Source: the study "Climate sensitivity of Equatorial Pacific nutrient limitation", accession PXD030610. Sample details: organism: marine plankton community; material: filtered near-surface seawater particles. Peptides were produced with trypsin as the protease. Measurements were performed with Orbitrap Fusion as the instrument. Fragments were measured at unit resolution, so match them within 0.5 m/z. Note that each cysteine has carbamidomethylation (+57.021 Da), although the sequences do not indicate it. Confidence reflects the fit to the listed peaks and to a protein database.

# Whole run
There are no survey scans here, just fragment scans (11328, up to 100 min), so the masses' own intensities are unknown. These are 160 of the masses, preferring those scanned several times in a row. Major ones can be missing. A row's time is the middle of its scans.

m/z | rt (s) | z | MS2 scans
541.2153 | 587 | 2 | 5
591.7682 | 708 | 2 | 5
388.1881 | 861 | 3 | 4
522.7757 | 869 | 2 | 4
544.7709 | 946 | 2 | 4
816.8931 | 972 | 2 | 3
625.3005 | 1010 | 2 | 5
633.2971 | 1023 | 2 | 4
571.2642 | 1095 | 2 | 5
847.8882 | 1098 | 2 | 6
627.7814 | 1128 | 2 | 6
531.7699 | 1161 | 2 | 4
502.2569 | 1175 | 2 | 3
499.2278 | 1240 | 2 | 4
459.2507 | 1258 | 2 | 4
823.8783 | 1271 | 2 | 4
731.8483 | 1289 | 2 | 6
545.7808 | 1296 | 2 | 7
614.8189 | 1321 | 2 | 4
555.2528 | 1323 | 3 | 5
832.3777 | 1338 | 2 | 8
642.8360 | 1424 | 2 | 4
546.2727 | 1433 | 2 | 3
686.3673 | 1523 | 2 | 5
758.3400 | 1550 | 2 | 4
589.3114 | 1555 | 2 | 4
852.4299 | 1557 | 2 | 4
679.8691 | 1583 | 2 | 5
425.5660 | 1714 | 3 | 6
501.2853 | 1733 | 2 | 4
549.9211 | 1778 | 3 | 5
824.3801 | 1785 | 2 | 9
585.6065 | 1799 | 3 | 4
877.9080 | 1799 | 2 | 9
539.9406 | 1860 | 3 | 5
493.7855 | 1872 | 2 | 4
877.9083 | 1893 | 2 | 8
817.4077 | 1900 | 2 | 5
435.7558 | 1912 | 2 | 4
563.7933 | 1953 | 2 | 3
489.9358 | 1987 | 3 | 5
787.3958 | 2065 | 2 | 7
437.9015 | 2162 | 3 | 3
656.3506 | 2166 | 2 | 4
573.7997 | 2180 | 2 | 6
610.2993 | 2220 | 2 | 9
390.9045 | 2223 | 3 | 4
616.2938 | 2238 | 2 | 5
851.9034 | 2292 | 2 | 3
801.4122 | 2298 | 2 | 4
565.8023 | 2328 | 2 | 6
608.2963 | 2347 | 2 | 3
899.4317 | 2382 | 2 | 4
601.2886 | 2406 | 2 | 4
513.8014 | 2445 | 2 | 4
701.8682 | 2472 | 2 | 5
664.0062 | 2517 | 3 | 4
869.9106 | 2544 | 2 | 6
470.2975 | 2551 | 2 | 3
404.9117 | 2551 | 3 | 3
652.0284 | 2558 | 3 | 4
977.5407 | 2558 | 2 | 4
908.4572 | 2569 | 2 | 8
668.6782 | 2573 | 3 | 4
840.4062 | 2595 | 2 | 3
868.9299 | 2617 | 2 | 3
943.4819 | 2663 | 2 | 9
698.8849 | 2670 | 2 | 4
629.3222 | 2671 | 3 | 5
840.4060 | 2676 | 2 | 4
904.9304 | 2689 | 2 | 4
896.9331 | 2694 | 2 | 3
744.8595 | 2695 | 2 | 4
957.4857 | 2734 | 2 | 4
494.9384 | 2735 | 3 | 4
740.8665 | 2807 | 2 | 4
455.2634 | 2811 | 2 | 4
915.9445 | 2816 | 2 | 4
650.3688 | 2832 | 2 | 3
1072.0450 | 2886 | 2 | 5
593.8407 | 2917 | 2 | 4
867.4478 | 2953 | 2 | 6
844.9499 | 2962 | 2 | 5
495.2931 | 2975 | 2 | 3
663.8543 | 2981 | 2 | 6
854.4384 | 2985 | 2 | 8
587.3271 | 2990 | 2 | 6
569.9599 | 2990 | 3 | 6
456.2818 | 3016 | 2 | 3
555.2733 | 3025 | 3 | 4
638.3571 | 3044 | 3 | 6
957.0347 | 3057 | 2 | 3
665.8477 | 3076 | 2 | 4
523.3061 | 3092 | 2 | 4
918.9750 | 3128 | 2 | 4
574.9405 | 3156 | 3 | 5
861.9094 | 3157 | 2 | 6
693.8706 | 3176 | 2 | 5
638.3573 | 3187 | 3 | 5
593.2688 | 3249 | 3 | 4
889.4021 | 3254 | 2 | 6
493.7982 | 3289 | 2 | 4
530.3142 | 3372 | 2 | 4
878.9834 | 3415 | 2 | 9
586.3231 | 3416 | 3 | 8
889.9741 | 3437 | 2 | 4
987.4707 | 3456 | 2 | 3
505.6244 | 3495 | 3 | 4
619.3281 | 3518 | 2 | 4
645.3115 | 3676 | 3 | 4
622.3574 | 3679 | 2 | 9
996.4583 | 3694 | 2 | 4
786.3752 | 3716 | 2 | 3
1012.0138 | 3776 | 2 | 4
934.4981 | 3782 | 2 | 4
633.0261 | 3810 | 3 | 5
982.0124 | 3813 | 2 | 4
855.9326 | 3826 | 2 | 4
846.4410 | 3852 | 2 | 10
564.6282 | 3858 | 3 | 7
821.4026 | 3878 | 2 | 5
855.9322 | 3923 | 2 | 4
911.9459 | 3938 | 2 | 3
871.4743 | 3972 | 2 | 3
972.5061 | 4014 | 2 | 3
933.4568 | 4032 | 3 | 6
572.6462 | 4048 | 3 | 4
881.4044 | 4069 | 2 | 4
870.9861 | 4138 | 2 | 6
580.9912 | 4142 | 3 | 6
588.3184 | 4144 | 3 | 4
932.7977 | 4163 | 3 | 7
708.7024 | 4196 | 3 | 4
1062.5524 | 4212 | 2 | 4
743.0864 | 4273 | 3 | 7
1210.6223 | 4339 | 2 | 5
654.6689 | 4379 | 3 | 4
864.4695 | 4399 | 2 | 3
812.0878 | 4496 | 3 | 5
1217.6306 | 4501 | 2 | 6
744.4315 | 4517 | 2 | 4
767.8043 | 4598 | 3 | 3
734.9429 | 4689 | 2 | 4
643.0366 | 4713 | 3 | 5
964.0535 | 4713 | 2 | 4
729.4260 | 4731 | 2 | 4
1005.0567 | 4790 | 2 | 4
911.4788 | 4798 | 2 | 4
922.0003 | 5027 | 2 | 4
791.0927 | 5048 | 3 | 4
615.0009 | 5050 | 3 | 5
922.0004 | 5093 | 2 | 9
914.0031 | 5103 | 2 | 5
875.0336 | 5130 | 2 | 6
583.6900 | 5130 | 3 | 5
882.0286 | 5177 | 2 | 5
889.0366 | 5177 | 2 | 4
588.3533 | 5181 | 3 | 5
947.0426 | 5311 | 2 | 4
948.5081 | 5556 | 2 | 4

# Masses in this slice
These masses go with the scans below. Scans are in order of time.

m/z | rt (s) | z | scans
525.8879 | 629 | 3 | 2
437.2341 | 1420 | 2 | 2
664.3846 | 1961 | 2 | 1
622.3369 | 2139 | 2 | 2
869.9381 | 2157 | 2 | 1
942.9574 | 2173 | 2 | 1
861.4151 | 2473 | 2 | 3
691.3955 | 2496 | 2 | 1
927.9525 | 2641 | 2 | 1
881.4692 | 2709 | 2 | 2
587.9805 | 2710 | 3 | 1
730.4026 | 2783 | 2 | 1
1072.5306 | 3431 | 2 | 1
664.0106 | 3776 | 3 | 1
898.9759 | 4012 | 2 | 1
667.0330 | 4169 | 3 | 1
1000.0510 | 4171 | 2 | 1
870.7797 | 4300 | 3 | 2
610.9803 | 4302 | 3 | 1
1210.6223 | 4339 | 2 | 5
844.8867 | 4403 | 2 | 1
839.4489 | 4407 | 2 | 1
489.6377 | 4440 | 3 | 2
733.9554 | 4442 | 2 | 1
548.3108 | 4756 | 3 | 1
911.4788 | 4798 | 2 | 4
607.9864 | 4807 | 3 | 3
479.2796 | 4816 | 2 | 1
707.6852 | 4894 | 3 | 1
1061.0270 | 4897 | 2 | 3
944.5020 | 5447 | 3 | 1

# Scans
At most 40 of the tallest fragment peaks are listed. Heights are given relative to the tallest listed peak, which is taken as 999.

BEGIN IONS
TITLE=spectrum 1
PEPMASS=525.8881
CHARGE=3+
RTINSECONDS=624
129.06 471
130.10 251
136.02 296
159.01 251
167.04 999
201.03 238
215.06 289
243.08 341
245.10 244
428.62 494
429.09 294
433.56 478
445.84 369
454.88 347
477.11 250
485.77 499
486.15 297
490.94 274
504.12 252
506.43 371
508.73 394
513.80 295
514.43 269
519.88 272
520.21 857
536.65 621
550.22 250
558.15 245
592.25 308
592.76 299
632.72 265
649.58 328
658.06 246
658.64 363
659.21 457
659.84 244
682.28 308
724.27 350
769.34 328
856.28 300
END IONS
Fragment assignments: {"129.06": "y1-H2O", "136.02": "immonium Y", "428.62": "y7^2", "486.15": "y8^2 or b4-H2O", "504.12": "b4", "519.88": "parent-H2O^3", "536.65": "y9^2", "659.21": "y11^2", "682.28": "y5", "724.27": "y12^2", "769.34": "y6", "856.28": "y7"}
Match: QMDETDSSYDKEK
How sure: very high

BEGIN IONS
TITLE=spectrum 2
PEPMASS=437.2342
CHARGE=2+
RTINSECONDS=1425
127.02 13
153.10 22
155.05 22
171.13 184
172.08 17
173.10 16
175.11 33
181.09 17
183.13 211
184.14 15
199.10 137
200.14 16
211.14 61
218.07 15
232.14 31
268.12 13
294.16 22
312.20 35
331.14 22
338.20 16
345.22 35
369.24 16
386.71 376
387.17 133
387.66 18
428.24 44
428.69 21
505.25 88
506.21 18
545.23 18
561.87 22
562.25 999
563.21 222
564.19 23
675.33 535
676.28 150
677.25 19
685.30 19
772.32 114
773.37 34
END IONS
Fragment assignments: {"171.13": "a2", "175.11": "y1", "199.10": "b2", "386.71": "y6^2", "428.24": "parent-H2O^2", "562.25": "y4", "563.21": "y4 isotope", "675.33": "y5", "676.28": "y5 isotope", "772.32": "y6", "773.37": "y6 isotope"}
Match: TPLYSHR
How sure: moderate

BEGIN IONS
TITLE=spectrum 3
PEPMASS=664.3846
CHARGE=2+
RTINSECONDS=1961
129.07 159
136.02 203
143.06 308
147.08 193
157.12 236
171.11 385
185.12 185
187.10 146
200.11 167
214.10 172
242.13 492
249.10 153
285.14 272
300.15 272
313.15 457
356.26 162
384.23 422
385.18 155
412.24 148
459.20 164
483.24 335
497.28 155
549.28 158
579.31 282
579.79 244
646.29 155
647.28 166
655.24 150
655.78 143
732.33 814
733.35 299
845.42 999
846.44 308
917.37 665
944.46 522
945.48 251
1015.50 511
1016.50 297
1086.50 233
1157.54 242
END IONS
Fragment assignments: {"129.07": "y1-H2O", "143.06": "a2", "147.08": "y1", "171.11": "b2", "214.10": "a3", "242.13": "b3", "285.14": "a4", "313.15": "b4", "356.26": "y3-H2O or a5", "384.23": "b5", "385.18": "b5 isotope", "483.24": "b6", "579.79": "y12^2", "655.24": "parent-H2O^2", "732.33": "y7", "733.35": "y7 isotope", "845.42": "y8", "846.44": "y8 isotope", "944.46": "y9", "945.48": "y9 isotope", "1015.50": "y10", "1016.50": "y10 isotope", "1086.50": "y11", "1157.54": "y12"}
Match: AVAAAVLGDAN(deam)KVK
How sure: high

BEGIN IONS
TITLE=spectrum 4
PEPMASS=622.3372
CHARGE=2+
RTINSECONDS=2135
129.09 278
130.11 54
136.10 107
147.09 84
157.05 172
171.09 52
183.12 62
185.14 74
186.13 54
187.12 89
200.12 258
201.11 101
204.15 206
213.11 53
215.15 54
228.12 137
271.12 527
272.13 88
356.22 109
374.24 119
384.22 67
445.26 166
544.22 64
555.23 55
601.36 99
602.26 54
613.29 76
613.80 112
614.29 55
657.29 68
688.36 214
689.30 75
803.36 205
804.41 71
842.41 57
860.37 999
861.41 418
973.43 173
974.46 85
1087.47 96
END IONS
Fragment assignments: {"129.09": "a2 or y1-H2O", "147.09": "y1", "157.05": "b2", "187.12": "y2-NH3", "204.15": "y2", "271.12": "b3", "356.22": "a4 or y4-H2O", "374.24": "y4", "384.22": "b4", "445.26": "y5", "601.36": "y7", "613.29": "parent-H2O^2", "688.36": "y8", "689.30": "y8 isotope", "803.36": "y9", "804.41": "y9 isotope", "860.37": "y10", "861.41": "y10 isotope", "973.43": "y11", "974.46": "y11 isotope", "1087.47": "y12"}
Match: GVNLGDSGVAGIGK
How sure: very high

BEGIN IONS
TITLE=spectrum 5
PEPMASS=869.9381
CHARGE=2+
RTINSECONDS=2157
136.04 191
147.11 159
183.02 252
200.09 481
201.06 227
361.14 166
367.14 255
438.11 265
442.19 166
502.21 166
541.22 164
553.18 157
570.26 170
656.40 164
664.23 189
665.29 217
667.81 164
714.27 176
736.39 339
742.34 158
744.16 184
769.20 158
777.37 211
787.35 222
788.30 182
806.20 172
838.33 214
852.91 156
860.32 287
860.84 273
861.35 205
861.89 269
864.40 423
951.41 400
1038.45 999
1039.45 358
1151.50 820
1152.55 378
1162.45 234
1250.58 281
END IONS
Fragment assignments: {"136.04": "immonium Y", "147.11": "y1", "183.02": "b2-NH3", "200.09": "b2", "367.14": "y3", "438.11": "y4", "570.26": "b6-H2O", "665.29": "y6", "736.39": "y7", "860.84": "parent-H2O^2", "864.40": "y8", "951.41": "y9", "1038.45": "y10", "1039.45": "y10 isotope", "1151.50": "y11", "1152.55": "y11 isotope", "1250.58": "y12"}
Match: AQSSDVLSSQANIAGYK
How sure: very high

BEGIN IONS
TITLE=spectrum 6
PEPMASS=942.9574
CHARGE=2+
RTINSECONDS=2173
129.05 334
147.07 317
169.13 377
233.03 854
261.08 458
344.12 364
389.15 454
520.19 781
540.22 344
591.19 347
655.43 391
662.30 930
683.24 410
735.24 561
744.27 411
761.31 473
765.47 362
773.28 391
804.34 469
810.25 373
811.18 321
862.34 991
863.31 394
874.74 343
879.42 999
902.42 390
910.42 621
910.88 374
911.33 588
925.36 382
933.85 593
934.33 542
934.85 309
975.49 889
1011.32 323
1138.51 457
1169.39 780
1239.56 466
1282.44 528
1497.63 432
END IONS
Fragment assignments: {"129.05": "y1-H2O", "147.07": "y1", "233.03": "a2", "261.08": "b2", "389.15": "b3", "591.19": "y6", "662.30": "y7", "761.31": "y8", "862.34": "y9", "863.31": "y9 isotope", "910.42": "b7", "933.85": "parent-H2O^2", "975.49": "y10", "1138.51": "y11", "1239.56": "y12"}
Match: M(ox)IQQETYLTVADNSGAK
How sure: very high

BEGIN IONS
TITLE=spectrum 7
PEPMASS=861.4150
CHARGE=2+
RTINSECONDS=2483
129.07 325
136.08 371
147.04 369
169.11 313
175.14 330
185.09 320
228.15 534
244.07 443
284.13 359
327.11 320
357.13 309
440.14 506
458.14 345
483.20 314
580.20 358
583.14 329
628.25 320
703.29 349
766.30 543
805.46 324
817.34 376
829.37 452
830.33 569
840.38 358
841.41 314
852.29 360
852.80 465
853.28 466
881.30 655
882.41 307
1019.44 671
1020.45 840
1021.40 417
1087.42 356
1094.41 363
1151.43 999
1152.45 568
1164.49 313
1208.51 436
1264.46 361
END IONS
Fragment assignments: {"129.07": "y1-H2O", "147.04": "y1", "357.13": "b3", "440.14": "b4-H2O", "458.14": "b4", "580.20": "y5", "628.25": "b6", "766.30": "y6", "852.29": "parent-H2O^2", "881.30": "y7", "882.41": "y7 isotope", "1094.41": "y9", "1151.43": "y10", "1152.45": "y10 isotope", "1264.46": "y11"}
Match: VNE(me)TLGNVDWTQM(ox)GK
How sure: very low

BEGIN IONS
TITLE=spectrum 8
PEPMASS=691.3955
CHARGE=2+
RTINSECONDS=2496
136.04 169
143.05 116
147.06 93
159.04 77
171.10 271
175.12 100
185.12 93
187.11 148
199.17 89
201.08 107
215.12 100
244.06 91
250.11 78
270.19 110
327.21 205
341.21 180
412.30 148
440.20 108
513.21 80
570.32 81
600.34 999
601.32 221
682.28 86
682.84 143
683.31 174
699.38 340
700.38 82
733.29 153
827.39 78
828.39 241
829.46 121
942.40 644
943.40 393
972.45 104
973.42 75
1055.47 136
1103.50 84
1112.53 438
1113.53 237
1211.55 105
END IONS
Fragment assignments: {"143.05": "a2", "171.10": "b2", "175.12": "y1", "270.19": "b3", "327.21": "b4", "341.21": "y3-H2O", "412.30": "a5", "440.20": "b5", "600.34": "y6", "601.32": "y6 isotope", "683.31": "b7", "699.38": "y7", "700.38": "y7 isotope", "828.39": "y8", "829.46": "y8 isotope", "942.40": "y9", "943.40": "y9 isotope", "1055.47": "y10", "1112.53": "y11", "1113.53": "y11 isotope", "1211.55": "y12"}
Match: VAVGINEVPSGLAR
How sure: very high

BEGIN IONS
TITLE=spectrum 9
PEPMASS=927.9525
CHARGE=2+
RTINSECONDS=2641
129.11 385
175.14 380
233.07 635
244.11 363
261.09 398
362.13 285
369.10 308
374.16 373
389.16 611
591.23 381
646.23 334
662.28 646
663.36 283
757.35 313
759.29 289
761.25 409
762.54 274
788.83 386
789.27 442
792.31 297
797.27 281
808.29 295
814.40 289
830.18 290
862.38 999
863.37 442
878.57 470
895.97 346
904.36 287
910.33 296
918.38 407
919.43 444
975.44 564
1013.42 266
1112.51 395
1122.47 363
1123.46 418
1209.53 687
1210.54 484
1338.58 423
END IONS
Fragment assignments: {"129.11": "y1-H2O", "233.07": "a2", "261.09": "b2", "362.13": "y4", "389.16": "b3", "591.23": "y6", "646.23": "b5", "662.28": "y7", "663.36": "y7 isotope", "761.25": "y8", "862.38": "y9", "863.37": "y9 isotope", "975.44": "y10", "1122.47": "y11", "1209.53": "y12", "1210.54": "y12 isotope", "1338.58": "y13"}
Match: M(ox)IQQESFLTVADNSGAK
How sure: very high

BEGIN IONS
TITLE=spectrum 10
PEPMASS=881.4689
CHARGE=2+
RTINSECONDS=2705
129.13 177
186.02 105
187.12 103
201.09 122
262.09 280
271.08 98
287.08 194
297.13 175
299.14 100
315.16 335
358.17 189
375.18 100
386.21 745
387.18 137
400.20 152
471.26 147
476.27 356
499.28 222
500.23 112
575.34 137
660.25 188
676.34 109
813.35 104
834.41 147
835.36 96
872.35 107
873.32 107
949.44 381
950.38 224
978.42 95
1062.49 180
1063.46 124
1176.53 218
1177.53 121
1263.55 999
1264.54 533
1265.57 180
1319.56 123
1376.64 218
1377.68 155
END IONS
Fragment assignments: {"201.09": "b2", "262.09": "y2", "287.08": "a3", "297.13": "b3-H2O", "315.16": "b3", "358.17": "a4 or y3-NH3", "375.18": "y3", "386.21": "b4", "387.18": "b4 isotope", "471.26": "a5", "476.27": "y4", "499.28": "b5", "575.34": "y5", "676.34": "y6", "813.35": "b8", "834.41": "y8", "835.36": "y8 isotope", "872.35": "parent-H2O^2", "949.44": "y9", "950.38": "y9 isotope", "1062.49": "y10", "1063.46": "y10 isotope", "1176.53": "y11", "1177.53": "y11 isotope", "1263.55": "y12", "1264.54": "y12 isotope", "1376.64": "y13", "1377.68": "y13 isotope"}
Match: VTNAISNIDSATVTLKD
How sure: very high

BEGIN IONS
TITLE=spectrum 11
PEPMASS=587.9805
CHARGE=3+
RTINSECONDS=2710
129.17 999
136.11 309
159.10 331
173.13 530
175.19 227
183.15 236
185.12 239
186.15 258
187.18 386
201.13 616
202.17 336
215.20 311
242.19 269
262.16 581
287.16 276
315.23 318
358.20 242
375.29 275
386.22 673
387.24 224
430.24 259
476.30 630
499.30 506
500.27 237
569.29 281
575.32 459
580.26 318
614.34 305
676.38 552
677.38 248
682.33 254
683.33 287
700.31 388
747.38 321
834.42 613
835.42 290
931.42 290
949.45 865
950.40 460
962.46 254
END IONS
Same neutral mass as scan 10, in a different charge state and at about the same time. The peaks in common include that scan's b5, y2, y3, y4, y5, y6, y8 and y9.
Fragment assignments: {"173.13": "a2", "183.15": "b2-H2O", "201.13": "b2", "262.16": "y2", "287.16": "a3", "315.23": "b3", "358.20": "y3-NH3 or a4", "375.29": "y3", "386.22": "b4", "387.24": "b4 isotope", "476.30": "y4", "499.30": "b5", "569.29": "b6-NH3", "575.32": "y5", "676.38": "y6", "677.38": "y6 isotope", "682.33": "b7-H2O", "683.33": "b7-NH3", "700.31": "b7", "747.38": "y7", "834.42": "y8", "835.42": "y8 isotope", "949.45": "y9", "950.40": "y9 isotope"}
Match: VTNAISNIDSATVTLKD
How sure: very high

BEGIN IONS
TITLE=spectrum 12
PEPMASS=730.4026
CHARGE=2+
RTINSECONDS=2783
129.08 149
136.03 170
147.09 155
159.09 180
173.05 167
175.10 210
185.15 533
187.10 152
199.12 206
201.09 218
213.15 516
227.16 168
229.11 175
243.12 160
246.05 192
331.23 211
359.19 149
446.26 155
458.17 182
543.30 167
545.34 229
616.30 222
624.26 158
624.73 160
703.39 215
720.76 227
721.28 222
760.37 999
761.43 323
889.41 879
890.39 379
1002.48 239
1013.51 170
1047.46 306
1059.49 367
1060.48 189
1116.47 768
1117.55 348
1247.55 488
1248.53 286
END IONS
Fragment assignments: {"175.10": "y1", "185.15": "a2", "213.15": "b2", "446.26": "y4", "458.17": "b5", "543.30": "a6", "545.34": "y5", "616.30": "y6", "624.73": "y13^2", "703.39": "y7", "721.28": "parent-H2O^2", "760.37": "y8", "761.43": "y8 isotope", "889.41": "y9", "890.39": "y9 isotope", "1002.48": "y10", "1059.49": "y11", "1060.48": "y11 isotope", "1116.47": "y12", "1117.55": "y12 isotope", "1247.55": "y13", "1248.53": "y13 isotope"}
Match: VLMGGLEGSAVTAVR
How sure: very high

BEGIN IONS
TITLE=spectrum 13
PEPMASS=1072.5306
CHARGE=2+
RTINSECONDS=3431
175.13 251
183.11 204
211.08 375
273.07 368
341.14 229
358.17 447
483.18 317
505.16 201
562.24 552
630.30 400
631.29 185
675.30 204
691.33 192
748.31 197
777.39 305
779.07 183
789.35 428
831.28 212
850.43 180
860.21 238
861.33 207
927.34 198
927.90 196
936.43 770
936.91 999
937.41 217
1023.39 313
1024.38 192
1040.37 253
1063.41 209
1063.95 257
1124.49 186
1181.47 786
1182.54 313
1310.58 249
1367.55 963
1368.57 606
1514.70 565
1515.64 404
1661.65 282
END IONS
Fragment assignments: {"175.13": "y1", "273.07": "b3", "483.18": "b5", "562.24": "y5", "630.30": "b6", "631.29": "b6 isotope", "675.30": "y6", "777.39": "b7", "789.35": "y7", "831.28": "y15^2", "860.21": "y8", "927.34": "y17-H2O^2", "936.91": "y17^2", "1023.39": "y9", "1024.38": "y9 isotope", "1063.41": "parent-H2O^2", "1181.47": "y11", "1182.54": "y11 isotope", "1310.58": "y12", "1367.55": "y13", "1368.57": "y13 isotope", "1514.70": "y14", "1515.64": "y14 isotope", "1661.65": "y15"}
Match: SGQPLFFGESAYANLSQTAR
How sure: very high

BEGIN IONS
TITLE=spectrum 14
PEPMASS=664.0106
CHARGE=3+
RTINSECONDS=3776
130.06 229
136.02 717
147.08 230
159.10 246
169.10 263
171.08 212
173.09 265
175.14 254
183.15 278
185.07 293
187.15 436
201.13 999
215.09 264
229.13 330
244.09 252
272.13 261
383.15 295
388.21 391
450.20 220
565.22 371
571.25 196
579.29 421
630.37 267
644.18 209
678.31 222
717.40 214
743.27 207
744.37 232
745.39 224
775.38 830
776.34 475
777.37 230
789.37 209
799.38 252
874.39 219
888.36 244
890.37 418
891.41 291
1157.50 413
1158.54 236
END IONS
Fragment assignments: {"136.02": "immonium Y", "171.08": "b2", "175.14": "y1", "244.09": "y2-H2O", "388.21": "y7^2", "450.20": "y4", "565.22": "y5", "579.29": "y11^2", "678.31": "y6", "717.40": "y13^2", "775.38": "y7", "776.34": "y7 isotope", "874.39": "y16^2", "890.37": "y8", "891.41": "y8 isotope", "1157.50": "y11", "1158.54": "y11 isotope"}
Match: GIAEKGIYPAVDPLDSTSR as its M+1 isotope
How sure: high

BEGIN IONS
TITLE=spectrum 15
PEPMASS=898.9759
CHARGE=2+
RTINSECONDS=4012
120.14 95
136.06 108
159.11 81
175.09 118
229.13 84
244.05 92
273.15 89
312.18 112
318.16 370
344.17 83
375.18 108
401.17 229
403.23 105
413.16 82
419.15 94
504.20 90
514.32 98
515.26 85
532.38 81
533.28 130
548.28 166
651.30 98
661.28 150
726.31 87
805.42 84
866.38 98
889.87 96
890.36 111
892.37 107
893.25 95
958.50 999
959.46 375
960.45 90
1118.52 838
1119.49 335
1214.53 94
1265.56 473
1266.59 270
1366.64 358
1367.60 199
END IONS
Fragment assignments: {"120.14": "immonium F", "175.09": "y1", "318.16": "b3", "375.18": "y3", "403.23": "a4", "413.16": "b4-H2O", "504.20": "a5", "514.32": "b5-H2O", "532.38": "b5", "533.28": "y5", "651.30": "a6", "661.28": "b6-H2O", "889.87": "parent-H2O^2", "958.50": "y9", "959.46": "y9 isotope", "1118.52": "y10", "1119.49": "y10 isotope", "1265.56": "y11", "1266.59": "y11 isotope", "1366.64": "y12", "1367.60": "y12 isotope"}
Match: LGFLTFCPTNLGTSIR
How sure: very high

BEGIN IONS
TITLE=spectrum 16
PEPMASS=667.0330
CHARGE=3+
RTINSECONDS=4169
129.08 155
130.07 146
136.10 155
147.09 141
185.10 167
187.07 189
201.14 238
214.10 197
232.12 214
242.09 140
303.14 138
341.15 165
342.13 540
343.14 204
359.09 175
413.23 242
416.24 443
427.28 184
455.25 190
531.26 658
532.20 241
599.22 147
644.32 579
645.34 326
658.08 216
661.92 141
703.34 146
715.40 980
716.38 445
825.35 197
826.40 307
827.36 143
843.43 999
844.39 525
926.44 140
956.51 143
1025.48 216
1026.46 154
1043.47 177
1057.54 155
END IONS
Fragment assignments: {"214.10": "b2", "232.12": "y2", "303.14": "y3", "342.13": "b3", "416.24": "y4", "427.28": "a4", "455.25": "b4", "531.26": "y5", "532.20": "y5 isotope", "599.22": "b6", "644.32": "y6", "715.40": "y7", "716.38": "y7 isotope", "825.35": "y8-H2O", "826.40": "y8-NH3", "827.36": "y8-NH3 isotope", "843.43": "y8", "844.39": "y8 isotope", "956.51": "y9", "1025.48": "b10-H2O", "1026.46": "b10-H2O isotope", "1043.47": "b10", "1057.54": "y10"}
Match: VNQIGSLTETLQAIDLAGR
How sure: very high

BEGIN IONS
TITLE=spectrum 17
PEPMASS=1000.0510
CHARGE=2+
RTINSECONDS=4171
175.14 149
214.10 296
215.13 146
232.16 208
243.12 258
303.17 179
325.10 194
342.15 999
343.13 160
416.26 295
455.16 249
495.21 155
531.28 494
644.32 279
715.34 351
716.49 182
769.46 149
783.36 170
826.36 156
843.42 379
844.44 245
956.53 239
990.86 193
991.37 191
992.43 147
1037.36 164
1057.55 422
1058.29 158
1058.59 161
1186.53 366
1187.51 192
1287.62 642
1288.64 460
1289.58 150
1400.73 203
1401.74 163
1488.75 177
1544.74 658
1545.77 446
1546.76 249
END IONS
The same neutral mass as scan 16, at another charge and at about the same time. Recurring here: that scan's y3, y4, y5, y6, y7, y8, y9 and y10.
Fragment assignments: {"175.14": "y1", "214.10": "b2", "232.16": "y2", "303.17": "y3", "325.10": "b3-NH3", "342.15": "b3", "416.26": "y4", "455.16": "b4", "495.21": "b5-NH3", "531.28": "y5", "644.32": "y6", "715.34": "y7", "716.49": "y7 isotope", "826.36": "y8-NH3", "843.42": "y8", "844.44": "y8 isotope", "956.53": "y9", "990.86": "parent-H2O^2", "1057.55": "y10", "1186.53": "y11", "1187.51": "y11 isotope", "1287.62": "y12", "1288.64": "y12 isotope", "1400.73": "y13", "1401.74": "y13 isotope", "1544.74": "y15", "1545.77": "y15 isotope"}
Match: VNQIGSLTETLQAIDLAGR
How sure: very high

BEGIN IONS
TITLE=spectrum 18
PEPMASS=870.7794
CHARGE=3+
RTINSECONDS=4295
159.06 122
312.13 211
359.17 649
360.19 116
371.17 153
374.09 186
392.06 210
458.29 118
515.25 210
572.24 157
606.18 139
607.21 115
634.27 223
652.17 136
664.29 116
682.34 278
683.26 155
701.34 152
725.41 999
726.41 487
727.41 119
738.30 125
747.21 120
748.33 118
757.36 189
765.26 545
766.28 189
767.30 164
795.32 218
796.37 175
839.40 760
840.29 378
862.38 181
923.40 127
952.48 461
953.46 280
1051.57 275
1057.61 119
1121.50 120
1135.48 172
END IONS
Fragment assignments: {"359.17": "y3", "360.19": "y3 isotope", "374.09": "b3-H2O", "392.06": "b3", "458.29": "y4", "515.25": "y5", "634.27": "b5-H2O", "652.17": "b5", "725.41": "y7", "726.41": "y7 isotope", "738.30": "y14^2", "747.21": "b6-H2O", "765.26": "b6", "766.28": "b6 isotope", "839.40": "y8", "840.29": "y8 isotope", "862.38": "b7", "923.40": "y18^2", "952.48": "y9", "953.46": "y9 isotope", "1051.57": "y10", "1135.48": "b10"}
Match: EDM(ox)PYLPDGTPVDIVLNPLGVPSR
How sure: very high

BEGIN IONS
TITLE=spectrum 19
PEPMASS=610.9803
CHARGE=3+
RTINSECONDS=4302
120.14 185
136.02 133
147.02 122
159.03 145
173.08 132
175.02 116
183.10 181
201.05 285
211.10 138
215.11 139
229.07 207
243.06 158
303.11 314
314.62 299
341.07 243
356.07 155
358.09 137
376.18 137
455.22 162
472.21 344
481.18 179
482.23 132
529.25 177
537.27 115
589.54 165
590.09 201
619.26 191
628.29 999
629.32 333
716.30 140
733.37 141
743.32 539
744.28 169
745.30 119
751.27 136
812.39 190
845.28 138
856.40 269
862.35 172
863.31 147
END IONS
Fragment assignments: nothing assigned
Match: not identified

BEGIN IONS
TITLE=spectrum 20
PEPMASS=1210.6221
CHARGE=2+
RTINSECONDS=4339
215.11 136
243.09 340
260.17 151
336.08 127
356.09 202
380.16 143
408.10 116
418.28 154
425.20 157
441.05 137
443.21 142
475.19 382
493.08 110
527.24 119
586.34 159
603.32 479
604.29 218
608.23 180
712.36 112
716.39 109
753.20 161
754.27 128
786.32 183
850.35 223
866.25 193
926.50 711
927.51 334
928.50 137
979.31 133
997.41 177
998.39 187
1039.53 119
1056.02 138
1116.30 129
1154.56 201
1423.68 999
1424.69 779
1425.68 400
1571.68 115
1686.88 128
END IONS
Fragment assignments: nothing assigned
Match: no peptide assigned

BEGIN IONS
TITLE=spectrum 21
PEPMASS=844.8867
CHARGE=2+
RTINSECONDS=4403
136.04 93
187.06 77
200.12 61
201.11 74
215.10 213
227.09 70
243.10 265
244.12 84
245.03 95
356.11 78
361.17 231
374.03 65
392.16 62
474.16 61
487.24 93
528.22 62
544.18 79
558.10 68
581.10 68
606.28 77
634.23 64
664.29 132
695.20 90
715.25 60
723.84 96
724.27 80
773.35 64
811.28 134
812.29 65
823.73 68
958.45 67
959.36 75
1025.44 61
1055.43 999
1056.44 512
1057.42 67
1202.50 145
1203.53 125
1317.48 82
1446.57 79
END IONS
Fragment assignments: {"215.10": "a2", "243.10": "b2", "361.17": "y2", "487.24": "b4", "528.22": "y8^2", "606.28": "a5", "634.23": "b5", "664.29": "y5", "723.84": "y11^2", "811.28": "y6", "812.29": "y6 isotope", "958.45": "y7", "1025.44": "b8", "1055.43": "y8", "1056.44": "y8 isotope", "1202.50": "y9", "1203.53": "y9 isotope", "1317.48": "y10", "1446.57": "y11"}
Match: LEEDFPFFSTDWR
How sure: very high

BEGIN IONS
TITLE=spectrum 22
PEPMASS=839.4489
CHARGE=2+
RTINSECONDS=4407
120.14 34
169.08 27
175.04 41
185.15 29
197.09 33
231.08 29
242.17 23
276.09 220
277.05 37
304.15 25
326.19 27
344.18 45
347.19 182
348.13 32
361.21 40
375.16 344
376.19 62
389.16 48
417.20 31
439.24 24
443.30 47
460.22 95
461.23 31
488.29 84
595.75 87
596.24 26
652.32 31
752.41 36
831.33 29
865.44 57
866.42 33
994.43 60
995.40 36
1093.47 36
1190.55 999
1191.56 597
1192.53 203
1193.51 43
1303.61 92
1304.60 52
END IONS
Fragment assignments: {"120.14": "immonium F", "175.04": "y1", "276.09": "b3", "347.19": "a4", "375.16": "b4", "376.19": "b4 isotope", "460.22": "a5", "488.29": "b5", "595.75": "y10^2", "652.32": "y11^2", "752.41": "y6", "865.44": "y7", "866.42": "y7 isotope", "994.43": "y8", "995.40": "y8 isotope", "1093.47": "y9", "1190.55": "y10", "1191.56": "y10 isotope", "1303.61": "y11", "1304.60": "y11 isotope"}
Match: AGFVIPVEISVFEDR
How sure: very high

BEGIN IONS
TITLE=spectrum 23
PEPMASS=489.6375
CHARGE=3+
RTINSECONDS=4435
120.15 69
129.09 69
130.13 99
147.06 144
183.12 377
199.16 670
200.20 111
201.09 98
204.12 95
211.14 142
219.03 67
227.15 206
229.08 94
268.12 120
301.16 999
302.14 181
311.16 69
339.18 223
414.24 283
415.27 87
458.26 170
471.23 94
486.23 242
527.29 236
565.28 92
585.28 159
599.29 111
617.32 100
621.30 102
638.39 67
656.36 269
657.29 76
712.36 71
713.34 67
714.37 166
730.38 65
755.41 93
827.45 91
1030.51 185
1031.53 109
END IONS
Fragment assignments: {"120.15": "immonium F", "129.09": "y1-H2O", "130.13": "y1-NH3", "147.06": "y1", "199.16": "a2", "204.12": "y2", "227.15": "b2", "301.16": "y3", "414.24": "y4", "415.27": "y4 isotope", "471.23": "b9^2", "527.29": "y5", "565.28": "b6", "621.30": "y12^2", "638.39": "y6-H2O", "656.36": "y6", "657.29": "y6 isotope", "712.36": "b7", "755.41": "y7", "1030.51": "y10", "1031.53": "y10 isotope"}
Match: IIPIGAFVEILPGK
How sure: very high

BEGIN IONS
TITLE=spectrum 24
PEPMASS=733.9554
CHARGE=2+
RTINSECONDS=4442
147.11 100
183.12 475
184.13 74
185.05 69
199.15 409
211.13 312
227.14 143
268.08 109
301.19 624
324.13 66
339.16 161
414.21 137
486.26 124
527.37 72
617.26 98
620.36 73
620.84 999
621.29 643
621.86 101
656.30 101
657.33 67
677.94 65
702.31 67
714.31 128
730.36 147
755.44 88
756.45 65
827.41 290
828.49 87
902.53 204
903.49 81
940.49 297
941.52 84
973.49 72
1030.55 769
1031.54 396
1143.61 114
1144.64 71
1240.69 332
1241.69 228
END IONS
Same neutral mass as scan 23, at another charge and at about the same time. The peaks in common include scan 23's y1, y3, y4, y5, y6, y7, y10 and y12^2.
Fragment assignments: {"147.11": "y1", "199.15": "a2", "227.14": "b2", "301.19": "y3", "324.13": "b3", "414.21": "y4", "527.37": "y5", "620.84": "y12^2", "656.30": "y6", "755.44": "y7", "902.53": "y8", "903.49": "y8 isotope", "940.49": "b9", "941.52": "b9 isotope", "973.49": "y9", "1030.55": "y10", "1031.54": "y10 isotope", "1143.61": "y11", "1144.64": "y11 isotope", "1240.69": "y12", "1241.69": "y12 isotope"}
Match: IIPIGAFVEILPGK
How sure: very high

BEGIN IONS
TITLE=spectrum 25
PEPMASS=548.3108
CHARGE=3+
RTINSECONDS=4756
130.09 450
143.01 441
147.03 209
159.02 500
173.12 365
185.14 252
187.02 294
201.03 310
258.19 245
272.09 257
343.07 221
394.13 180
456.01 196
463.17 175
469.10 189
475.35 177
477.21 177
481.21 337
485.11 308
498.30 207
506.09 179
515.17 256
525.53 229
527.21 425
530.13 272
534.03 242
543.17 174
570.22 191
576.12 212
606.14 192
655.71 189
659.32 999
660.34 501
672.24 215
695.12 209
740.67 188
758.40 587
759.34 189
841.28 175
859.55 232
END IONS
Fragment assignments: nothing assigned
Match: unidentified

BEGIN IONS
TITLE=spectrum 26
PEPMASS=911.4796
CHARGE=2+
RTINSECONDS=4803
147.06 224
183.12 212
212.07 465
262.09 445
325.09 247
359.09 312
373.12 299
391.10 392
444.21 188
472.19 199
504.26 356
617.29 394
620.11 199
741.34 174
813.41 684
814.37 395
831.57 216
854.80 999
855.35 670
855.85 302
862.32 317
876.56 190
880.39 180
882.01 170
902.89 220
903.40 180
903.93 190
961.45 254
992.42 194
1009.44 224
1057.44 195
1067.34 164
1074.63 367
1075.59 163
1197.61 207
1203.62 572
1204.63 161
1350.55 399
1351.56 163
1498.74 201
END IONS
Fragment assignments: {"147.06": "y1", "183.12": "a2", "262.09": "y2", "325.09": "b3", "373.12": "y3-H2O", "391.10": "y3", "444.21": "a4", "472.19": "b4", "504.26": "y4", "617.29": "y5", "813.41": "y7", "814.37": "y7 isotope", "854.80": "y14^2", "862.32": "b7", "903.40": "parent-NH3^2", "992.42": "b8-NH3", "1009.44": "b8", "1057.44": "y9-NH3", "1074.63": "y9", "1075.59": "y9 isotope", "1203.62": "y10", "1204.63": "y10 isotope", "1350.55": "y11", "1351.56": "y11 isotope"}
Match: IPNFFENFPVILEDK
How sure: very high

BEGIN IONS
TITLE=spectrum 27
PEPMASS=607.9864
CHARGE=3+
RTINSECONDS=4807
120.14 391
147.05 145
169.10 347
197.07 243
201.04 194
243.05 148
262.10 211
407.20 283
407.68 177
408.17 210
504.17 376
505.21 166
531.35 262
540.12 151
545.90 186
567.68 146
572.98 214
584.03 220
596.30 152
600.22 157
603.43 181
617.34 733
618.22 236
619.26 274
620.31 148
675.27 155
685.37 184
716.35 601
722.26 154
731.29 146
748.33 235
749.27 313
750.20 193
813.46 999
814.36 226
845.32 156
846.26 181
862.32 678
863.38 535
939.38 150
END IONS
The same neutral mass as scan 26, in a different charge state and at about the same time. The peaks in common include that scan's b7, y1, y2, y4, y5 and y7.
Fragment assignments: {"120.14": "immonium F", "147.05": "y1", "262.10": "y2", "407.20": "y7^2", "504.17": "y4", "603.43": "b10^2", "617.34": "y5", "618.22": "y5 isotope", "619.26": "b5", "620.31": "b5 isotope", "716.35": "y6", "731.29": "b6-NH3", "748.33": "b6", "749.27": "y12^2", "813.46": "y7", "814.36": "y7 isotope", "862.32": "b7"}
Match: IPNFFENFPVILEDK
How sure: very high

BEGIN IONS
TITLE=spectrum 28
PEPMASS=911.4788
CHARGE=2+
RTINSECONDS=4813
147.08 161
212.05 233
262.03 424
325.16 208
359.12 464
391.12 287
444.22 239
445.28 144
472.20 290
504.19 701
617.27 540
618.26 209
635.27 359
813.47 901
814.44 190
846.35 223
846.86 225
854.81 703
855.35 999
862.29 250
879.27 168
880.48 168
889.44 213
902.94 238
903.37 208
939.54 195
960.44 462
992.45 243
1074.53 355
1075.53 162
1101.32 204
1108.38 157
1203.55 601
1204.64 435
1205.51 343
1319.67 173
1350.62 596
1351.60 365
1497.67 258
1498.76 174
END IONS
The same precursor as scan 26 and at about the same time. Shared peaks include scan 26's y2, y3, y4, y5, y7, y9, y10 and y11.
Fragment assignments: {"147.08": "y1", "262.03": "y2", "325.16": "b3", "391.12": "y3", "444.22": "a4", "472.20": "b4", "504.19": "y4", "617.27": "y5", "618.26": "y5 isotope", "813.47": "y7", "814.44": "y7 isotope", "855.35": "y14^2", "862.29": "b7", "903.37": "parent-NH3^2", "960.44": "y8", "992.45": "b8-NH3", "1074.53": "y9", "1075.53": "y9 isotope", "1203.55": "y10", "1204.64": "y10 isotope", "1350.62": "y11", "1351.60": "y11 isotope", "1497.67": "y12", "1498.76": "y12 isotope"}
Match: IPNFFENFPVILEDK
How sure: very high

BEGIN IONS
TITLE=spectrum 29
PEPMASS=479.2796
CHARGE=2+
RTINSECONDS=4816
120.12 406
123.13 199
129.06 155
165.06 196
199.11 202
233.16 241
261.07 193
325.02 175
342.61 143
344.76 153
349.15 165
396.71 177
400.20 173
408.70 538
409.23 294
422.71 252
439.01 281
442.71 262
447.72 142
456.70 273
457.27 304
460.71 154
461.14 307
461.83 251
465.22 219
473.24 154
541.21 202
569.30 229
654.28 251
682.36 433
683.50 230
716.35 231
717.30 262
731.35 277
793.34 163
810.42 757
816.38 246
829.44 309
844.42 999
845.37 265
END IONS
Fragment assignments: nothing assigned
Match: no confident match

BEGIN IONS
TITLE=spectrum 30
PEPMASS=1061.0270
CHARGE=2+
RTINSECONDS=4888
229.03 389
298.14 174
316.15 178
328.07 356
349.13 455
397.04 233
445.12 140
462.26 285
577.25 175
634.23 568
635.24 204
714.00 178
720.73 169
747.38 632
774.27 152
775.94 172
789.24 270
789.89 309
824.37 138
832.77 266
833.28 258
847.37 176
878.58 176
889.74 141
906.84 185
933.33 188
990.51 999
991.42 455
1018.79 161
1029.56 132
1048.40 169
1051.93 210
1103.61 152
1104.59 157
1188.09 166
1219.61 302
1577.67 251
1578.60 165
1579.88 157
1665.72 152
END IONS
Fragment assignments: {"229.03": "b2", "328.07": "b3", "349.13": "y3", "445.12": "y4-NH3", "462.26": "y4", "577.25": "y5", "634.23": "y6", "635.24": "y6 isotope", "747.38": "y7", "789.89": "y15^2", "832.77": "y16^2", "933.33": "y9", "990.51": "y10", "991.42": "y10 isotope", "1051.93": "parent-H2O^2", "1103.61": "y11", "1577.67": "y15", "1578.60": "y15 isotope"}
Match: VEVESPDDFLGSVIGDLSSR
How sure: very high

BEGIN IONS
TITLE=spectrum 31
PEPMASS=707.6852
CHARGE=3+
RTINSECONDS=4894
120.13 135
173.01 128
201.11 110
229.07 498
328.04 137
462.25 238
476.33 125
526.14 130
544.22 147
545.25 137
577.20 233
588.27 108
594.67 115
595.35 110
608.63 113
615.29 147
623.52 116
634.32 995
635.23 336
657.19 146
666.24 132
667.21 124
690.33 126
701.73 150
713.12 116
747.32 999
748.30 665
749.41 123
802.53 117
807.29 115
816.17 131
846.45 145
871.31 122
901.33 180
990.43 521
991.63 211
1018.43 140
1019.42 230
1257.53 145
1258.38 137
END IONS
The same neutral mass as scan 30, at another charge and at about the same time. Recurring here: scan 30's b2, b3, y4, y5, y6, y7 and y10.
Fragment assignments: {"120.13": "immonium F", "201.11": "a2", "229.07": "b2", "328.04": "b3", "462.25": "y4", "526.14": "b5-H2O", "544.22": "b5", "577.20": "y5", "594.67": "b11^2", "634.32": "y6", "635.23": "y6 isotope", "701.73": "parent-H2O^3", "747.32": "y7", "846.45": "y8", "871.31": "b8", "990.43": "y10", "991.63": "y10 isotope", "1018.43": "b9", "1257.53": "b12-H2O", "1258.38": "b12-H2O isotope"}
Match: VEVESPDDFLGSVIGDLSSR
How sure: very high

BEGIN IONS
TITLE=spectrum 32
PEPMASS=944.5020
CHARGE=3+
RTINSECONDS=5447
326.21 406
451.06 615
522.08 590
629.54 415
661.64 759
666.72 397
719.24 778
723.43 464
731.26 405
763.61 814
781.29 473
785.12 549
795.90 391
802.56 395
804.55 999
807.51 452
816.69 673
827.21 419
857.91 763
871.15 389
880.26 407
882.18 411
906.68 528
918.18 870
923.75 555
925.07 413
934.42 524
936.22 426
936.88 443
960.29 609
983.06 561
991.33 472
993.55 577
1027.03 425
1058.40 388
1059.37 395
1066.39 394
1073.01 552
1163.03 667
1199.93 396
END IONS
Fragment assignments: nothing assigned
Match: unidentified

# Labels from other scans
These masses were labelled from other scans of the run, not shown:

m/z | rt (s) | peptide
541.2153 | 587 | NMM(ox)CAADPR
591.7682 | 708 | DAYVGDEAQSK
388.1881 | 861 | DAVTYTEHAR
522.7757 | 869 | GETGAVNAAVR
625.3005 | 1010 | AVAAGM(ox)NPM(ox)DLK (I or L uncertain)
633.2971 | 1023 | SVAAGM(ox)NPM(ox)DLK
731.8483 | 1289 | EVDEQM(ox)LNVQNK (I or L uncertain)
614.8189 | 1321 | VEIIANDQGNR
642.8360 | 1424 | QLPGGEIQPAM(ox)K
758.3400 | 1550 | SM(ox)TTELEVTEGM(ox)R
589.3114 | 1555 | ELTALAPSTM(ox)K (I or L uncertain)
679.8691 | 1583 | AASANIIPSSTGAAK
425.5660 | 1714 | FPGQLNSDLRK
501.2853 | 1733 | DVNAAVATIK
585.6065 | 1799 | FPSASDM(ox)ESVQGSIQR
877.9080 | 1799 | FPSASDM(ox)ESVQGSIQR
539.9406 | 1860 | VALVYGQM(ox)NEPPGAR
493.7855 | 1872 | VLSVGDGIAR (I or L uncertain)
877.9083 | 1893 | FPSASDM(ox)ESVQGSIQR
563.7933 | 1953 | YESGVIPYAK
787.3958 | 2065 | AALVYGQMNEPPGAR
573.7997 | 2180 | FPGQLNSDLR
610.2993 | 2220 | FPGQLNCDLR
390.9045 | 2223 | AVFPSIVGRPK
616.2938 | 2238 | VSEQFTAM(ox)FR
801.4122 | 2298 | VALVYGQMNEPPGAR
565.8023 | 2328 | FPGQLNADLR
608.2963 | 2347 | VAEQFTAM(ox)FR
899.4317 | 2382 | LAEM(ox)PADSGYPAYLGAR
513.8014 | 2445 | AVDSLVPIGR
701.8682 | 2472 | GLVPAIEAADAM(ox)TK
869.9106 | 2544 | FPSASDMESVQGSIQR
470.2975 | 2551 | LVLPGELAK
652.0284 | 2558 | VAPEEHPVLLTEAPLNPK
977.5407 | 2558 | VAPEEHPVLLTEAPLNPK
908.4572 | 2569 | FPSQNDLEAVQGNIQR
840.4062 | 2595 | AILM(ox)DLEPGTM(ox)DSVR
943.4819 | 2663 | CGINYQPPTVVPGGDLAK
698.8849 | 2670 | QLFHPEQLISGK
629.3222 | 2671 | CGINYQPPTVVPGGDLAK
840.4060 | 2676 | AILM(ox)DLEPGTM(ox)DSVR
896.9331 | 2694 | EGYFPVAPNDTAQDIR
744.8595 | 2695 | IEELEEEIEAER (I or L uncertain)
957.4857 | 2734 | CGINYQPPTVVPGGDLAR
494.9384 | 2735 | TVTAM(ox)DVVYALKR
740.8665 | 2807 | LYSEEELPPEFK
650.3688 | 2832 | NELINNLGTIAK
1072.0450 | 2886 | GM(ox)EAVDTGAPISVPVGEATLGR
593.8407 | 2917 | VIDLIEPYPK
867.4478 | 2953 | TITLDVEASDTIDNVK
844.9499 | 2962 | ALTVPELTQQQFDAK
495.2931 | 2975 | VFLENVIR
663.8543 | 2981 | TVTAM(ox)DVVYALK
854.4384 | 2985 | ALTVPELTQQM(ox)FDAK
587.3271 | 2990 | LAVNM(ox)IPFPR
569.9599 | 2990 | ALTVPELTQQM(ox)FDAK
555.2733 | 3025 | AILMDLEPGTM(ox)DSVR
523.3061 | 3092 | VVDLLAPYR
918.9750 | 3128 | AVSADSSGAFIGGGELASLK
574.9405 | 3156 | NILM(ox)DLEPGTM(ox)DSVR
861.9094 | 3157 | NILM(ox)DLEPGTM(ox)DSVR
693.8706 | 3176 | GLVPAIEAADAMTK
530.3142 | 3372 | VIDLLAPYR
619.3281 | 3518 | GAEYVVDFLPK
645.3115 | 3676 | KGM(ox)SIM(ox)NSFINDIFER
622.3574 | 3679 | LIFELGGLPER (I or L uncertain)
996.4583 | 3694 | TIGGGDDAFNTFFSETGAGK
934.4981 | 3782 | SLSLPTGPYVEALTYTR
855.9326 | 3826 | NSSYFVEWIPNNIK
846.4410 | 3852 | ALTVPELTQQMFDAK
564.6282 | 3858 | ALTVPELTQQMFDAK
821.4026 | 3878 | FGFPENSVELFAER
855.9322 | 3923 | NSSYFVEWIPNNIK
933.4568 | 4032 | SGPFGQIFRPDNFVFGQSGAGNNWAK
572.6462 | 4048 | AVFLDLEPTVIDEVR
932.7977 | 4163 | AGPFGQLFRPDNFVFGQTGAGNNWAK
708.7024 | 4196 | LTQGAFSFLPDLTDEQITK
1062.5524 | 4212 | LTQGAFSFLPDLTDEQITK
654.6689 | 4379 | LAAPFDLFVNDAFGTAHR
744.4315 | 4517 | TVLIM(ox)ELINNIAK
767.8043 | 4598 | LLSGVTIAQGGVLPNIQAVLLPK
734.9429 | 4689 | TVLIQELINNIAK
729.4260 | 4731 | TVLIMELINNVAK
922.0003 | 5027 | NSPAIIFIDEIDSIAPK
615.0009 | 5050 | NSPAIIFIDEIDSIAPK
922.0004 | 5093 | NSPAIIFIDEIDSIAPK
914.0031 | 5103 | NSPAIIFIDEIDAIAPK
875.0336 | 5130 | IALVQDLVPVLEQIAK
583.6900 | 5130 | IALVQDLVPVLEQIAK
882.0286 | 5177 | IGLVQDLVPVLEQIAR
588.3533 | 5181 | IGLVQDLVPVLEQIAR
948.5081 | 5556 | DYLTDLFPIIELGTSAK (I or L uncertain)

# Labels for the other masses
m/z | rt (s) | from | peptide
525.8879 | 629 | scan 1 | QMDETDSSYDKEK
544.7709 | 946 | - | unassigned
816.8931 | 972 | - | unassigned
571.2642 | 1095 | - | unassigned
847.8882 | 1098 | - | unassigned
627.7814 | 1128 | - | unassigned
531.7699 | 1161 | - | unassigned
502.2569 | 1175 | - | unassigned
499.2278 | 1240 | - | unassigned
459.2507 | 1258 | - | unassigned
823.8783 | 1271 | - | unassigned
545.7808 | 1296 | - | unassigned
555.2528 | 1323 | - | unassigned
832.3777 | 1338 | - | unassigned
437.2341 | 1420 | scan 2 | TPLYSHR (uncertain)
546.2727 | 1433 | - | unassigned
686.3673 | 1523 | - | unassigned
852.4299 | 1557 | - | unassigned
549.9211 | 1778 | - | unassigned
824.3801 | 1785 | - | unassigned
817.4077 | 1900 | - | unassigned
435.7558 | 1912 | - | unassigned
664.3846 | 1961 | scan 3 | AVAAAVLGDAN(deam)KVK
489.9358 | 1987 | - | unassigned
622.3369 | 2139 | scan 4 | GVNLGDSGVAGIGK
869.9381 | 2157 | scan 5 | AQSSDVLSSQANIAGYK
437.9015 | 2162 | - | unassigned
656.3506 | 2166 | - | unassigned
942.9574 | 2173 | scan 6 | M(ox)IQQETYLTVADNSGAK
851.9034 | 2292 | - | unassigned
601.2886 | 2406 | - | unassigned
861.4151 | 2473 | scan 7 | VNE(me)TLGNVDWTQM(ox)GK (only a guess)
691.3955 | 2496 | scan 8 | VAVGINEVPSGLAR
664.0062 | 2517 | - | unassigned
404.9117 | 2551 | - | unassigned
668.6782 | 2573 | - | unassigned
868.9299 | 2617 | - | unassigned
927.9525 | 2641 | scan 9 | M(ox)IQQESFLTVADNSGAK
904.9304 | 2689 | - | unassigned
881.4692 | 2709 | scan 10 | VTNAISNIDSATVTLKD
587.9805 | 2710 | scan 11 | VTNAISNIDSATVTLKD
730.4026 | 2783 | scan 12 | VLMGGLEGSAVTAVR
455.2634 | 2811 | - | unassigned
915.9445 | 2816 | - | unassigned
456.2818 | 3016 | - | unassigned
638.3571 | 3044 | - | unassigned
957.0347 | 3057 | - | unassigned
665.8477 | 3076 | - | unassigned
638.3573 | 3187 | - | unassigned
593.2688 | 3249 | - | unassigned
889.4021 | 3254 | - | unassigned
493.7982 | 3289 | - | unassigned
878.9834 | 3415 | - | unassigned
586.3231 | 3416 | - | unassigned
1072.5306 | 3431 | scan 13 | SGQPLFFGESAYANLSQTAR
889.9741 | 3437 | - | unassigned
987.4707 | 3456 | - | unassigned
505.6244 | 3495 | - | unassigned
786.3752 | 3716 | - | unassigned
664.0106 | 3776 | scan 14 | GIAEKGIYPAVDPLDSTSR as its M+1 isotope
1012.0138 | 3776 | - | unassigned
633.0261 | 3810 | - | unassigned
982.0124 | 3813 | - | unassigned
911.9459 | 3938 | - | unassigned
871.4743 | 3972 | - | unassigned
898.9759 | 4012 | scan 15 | LGFLTFCPTNLGTSIR
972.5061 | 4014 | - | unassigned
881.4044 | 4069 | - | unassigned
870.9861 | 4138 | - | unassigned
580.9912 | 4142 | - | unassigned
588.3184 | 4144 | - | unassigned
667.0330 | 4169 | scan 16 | VNQIGSLTETLQAIDLAGR
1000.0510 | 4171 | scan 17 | VNQIGSLTETLQAIDLAGR
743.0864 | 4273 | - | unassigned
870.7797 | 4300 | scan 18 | EDM(ox)PYLPDGTPVDIVLNPLGVPSR
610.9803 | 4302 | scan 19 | unassigned
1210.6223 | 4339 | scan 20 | unassigned
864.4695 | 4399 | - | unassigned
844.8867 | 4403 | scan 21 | LEEDFPFFSTDWR
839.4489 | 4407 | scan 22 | AGFVIPVEISVFEDR
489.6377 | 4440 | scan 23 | IIPIGAFVEILPGK
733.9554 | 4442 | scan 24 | IIPIGAFVEILPGK
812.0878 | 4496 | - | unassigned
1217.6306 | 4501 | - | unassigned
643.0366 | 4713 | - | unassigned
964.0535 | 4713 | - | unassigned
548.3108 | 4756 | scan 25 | unassigned
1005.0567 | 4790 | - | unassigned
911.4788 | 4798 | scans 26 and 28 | IPNFFENFPVILEDK
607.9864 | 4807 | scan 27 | IPNFFENFPVILEDK
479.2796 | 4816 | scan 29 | unassigned
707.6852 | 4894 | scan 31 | VEVESPDDFLGSVIGDLSSR
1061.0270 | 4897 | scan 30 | VEVESPDDFLGSVIGDLSSR
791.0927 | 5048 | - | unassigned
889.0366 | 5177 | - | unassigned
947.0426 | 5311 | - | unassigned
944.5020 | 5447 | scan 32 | unassigned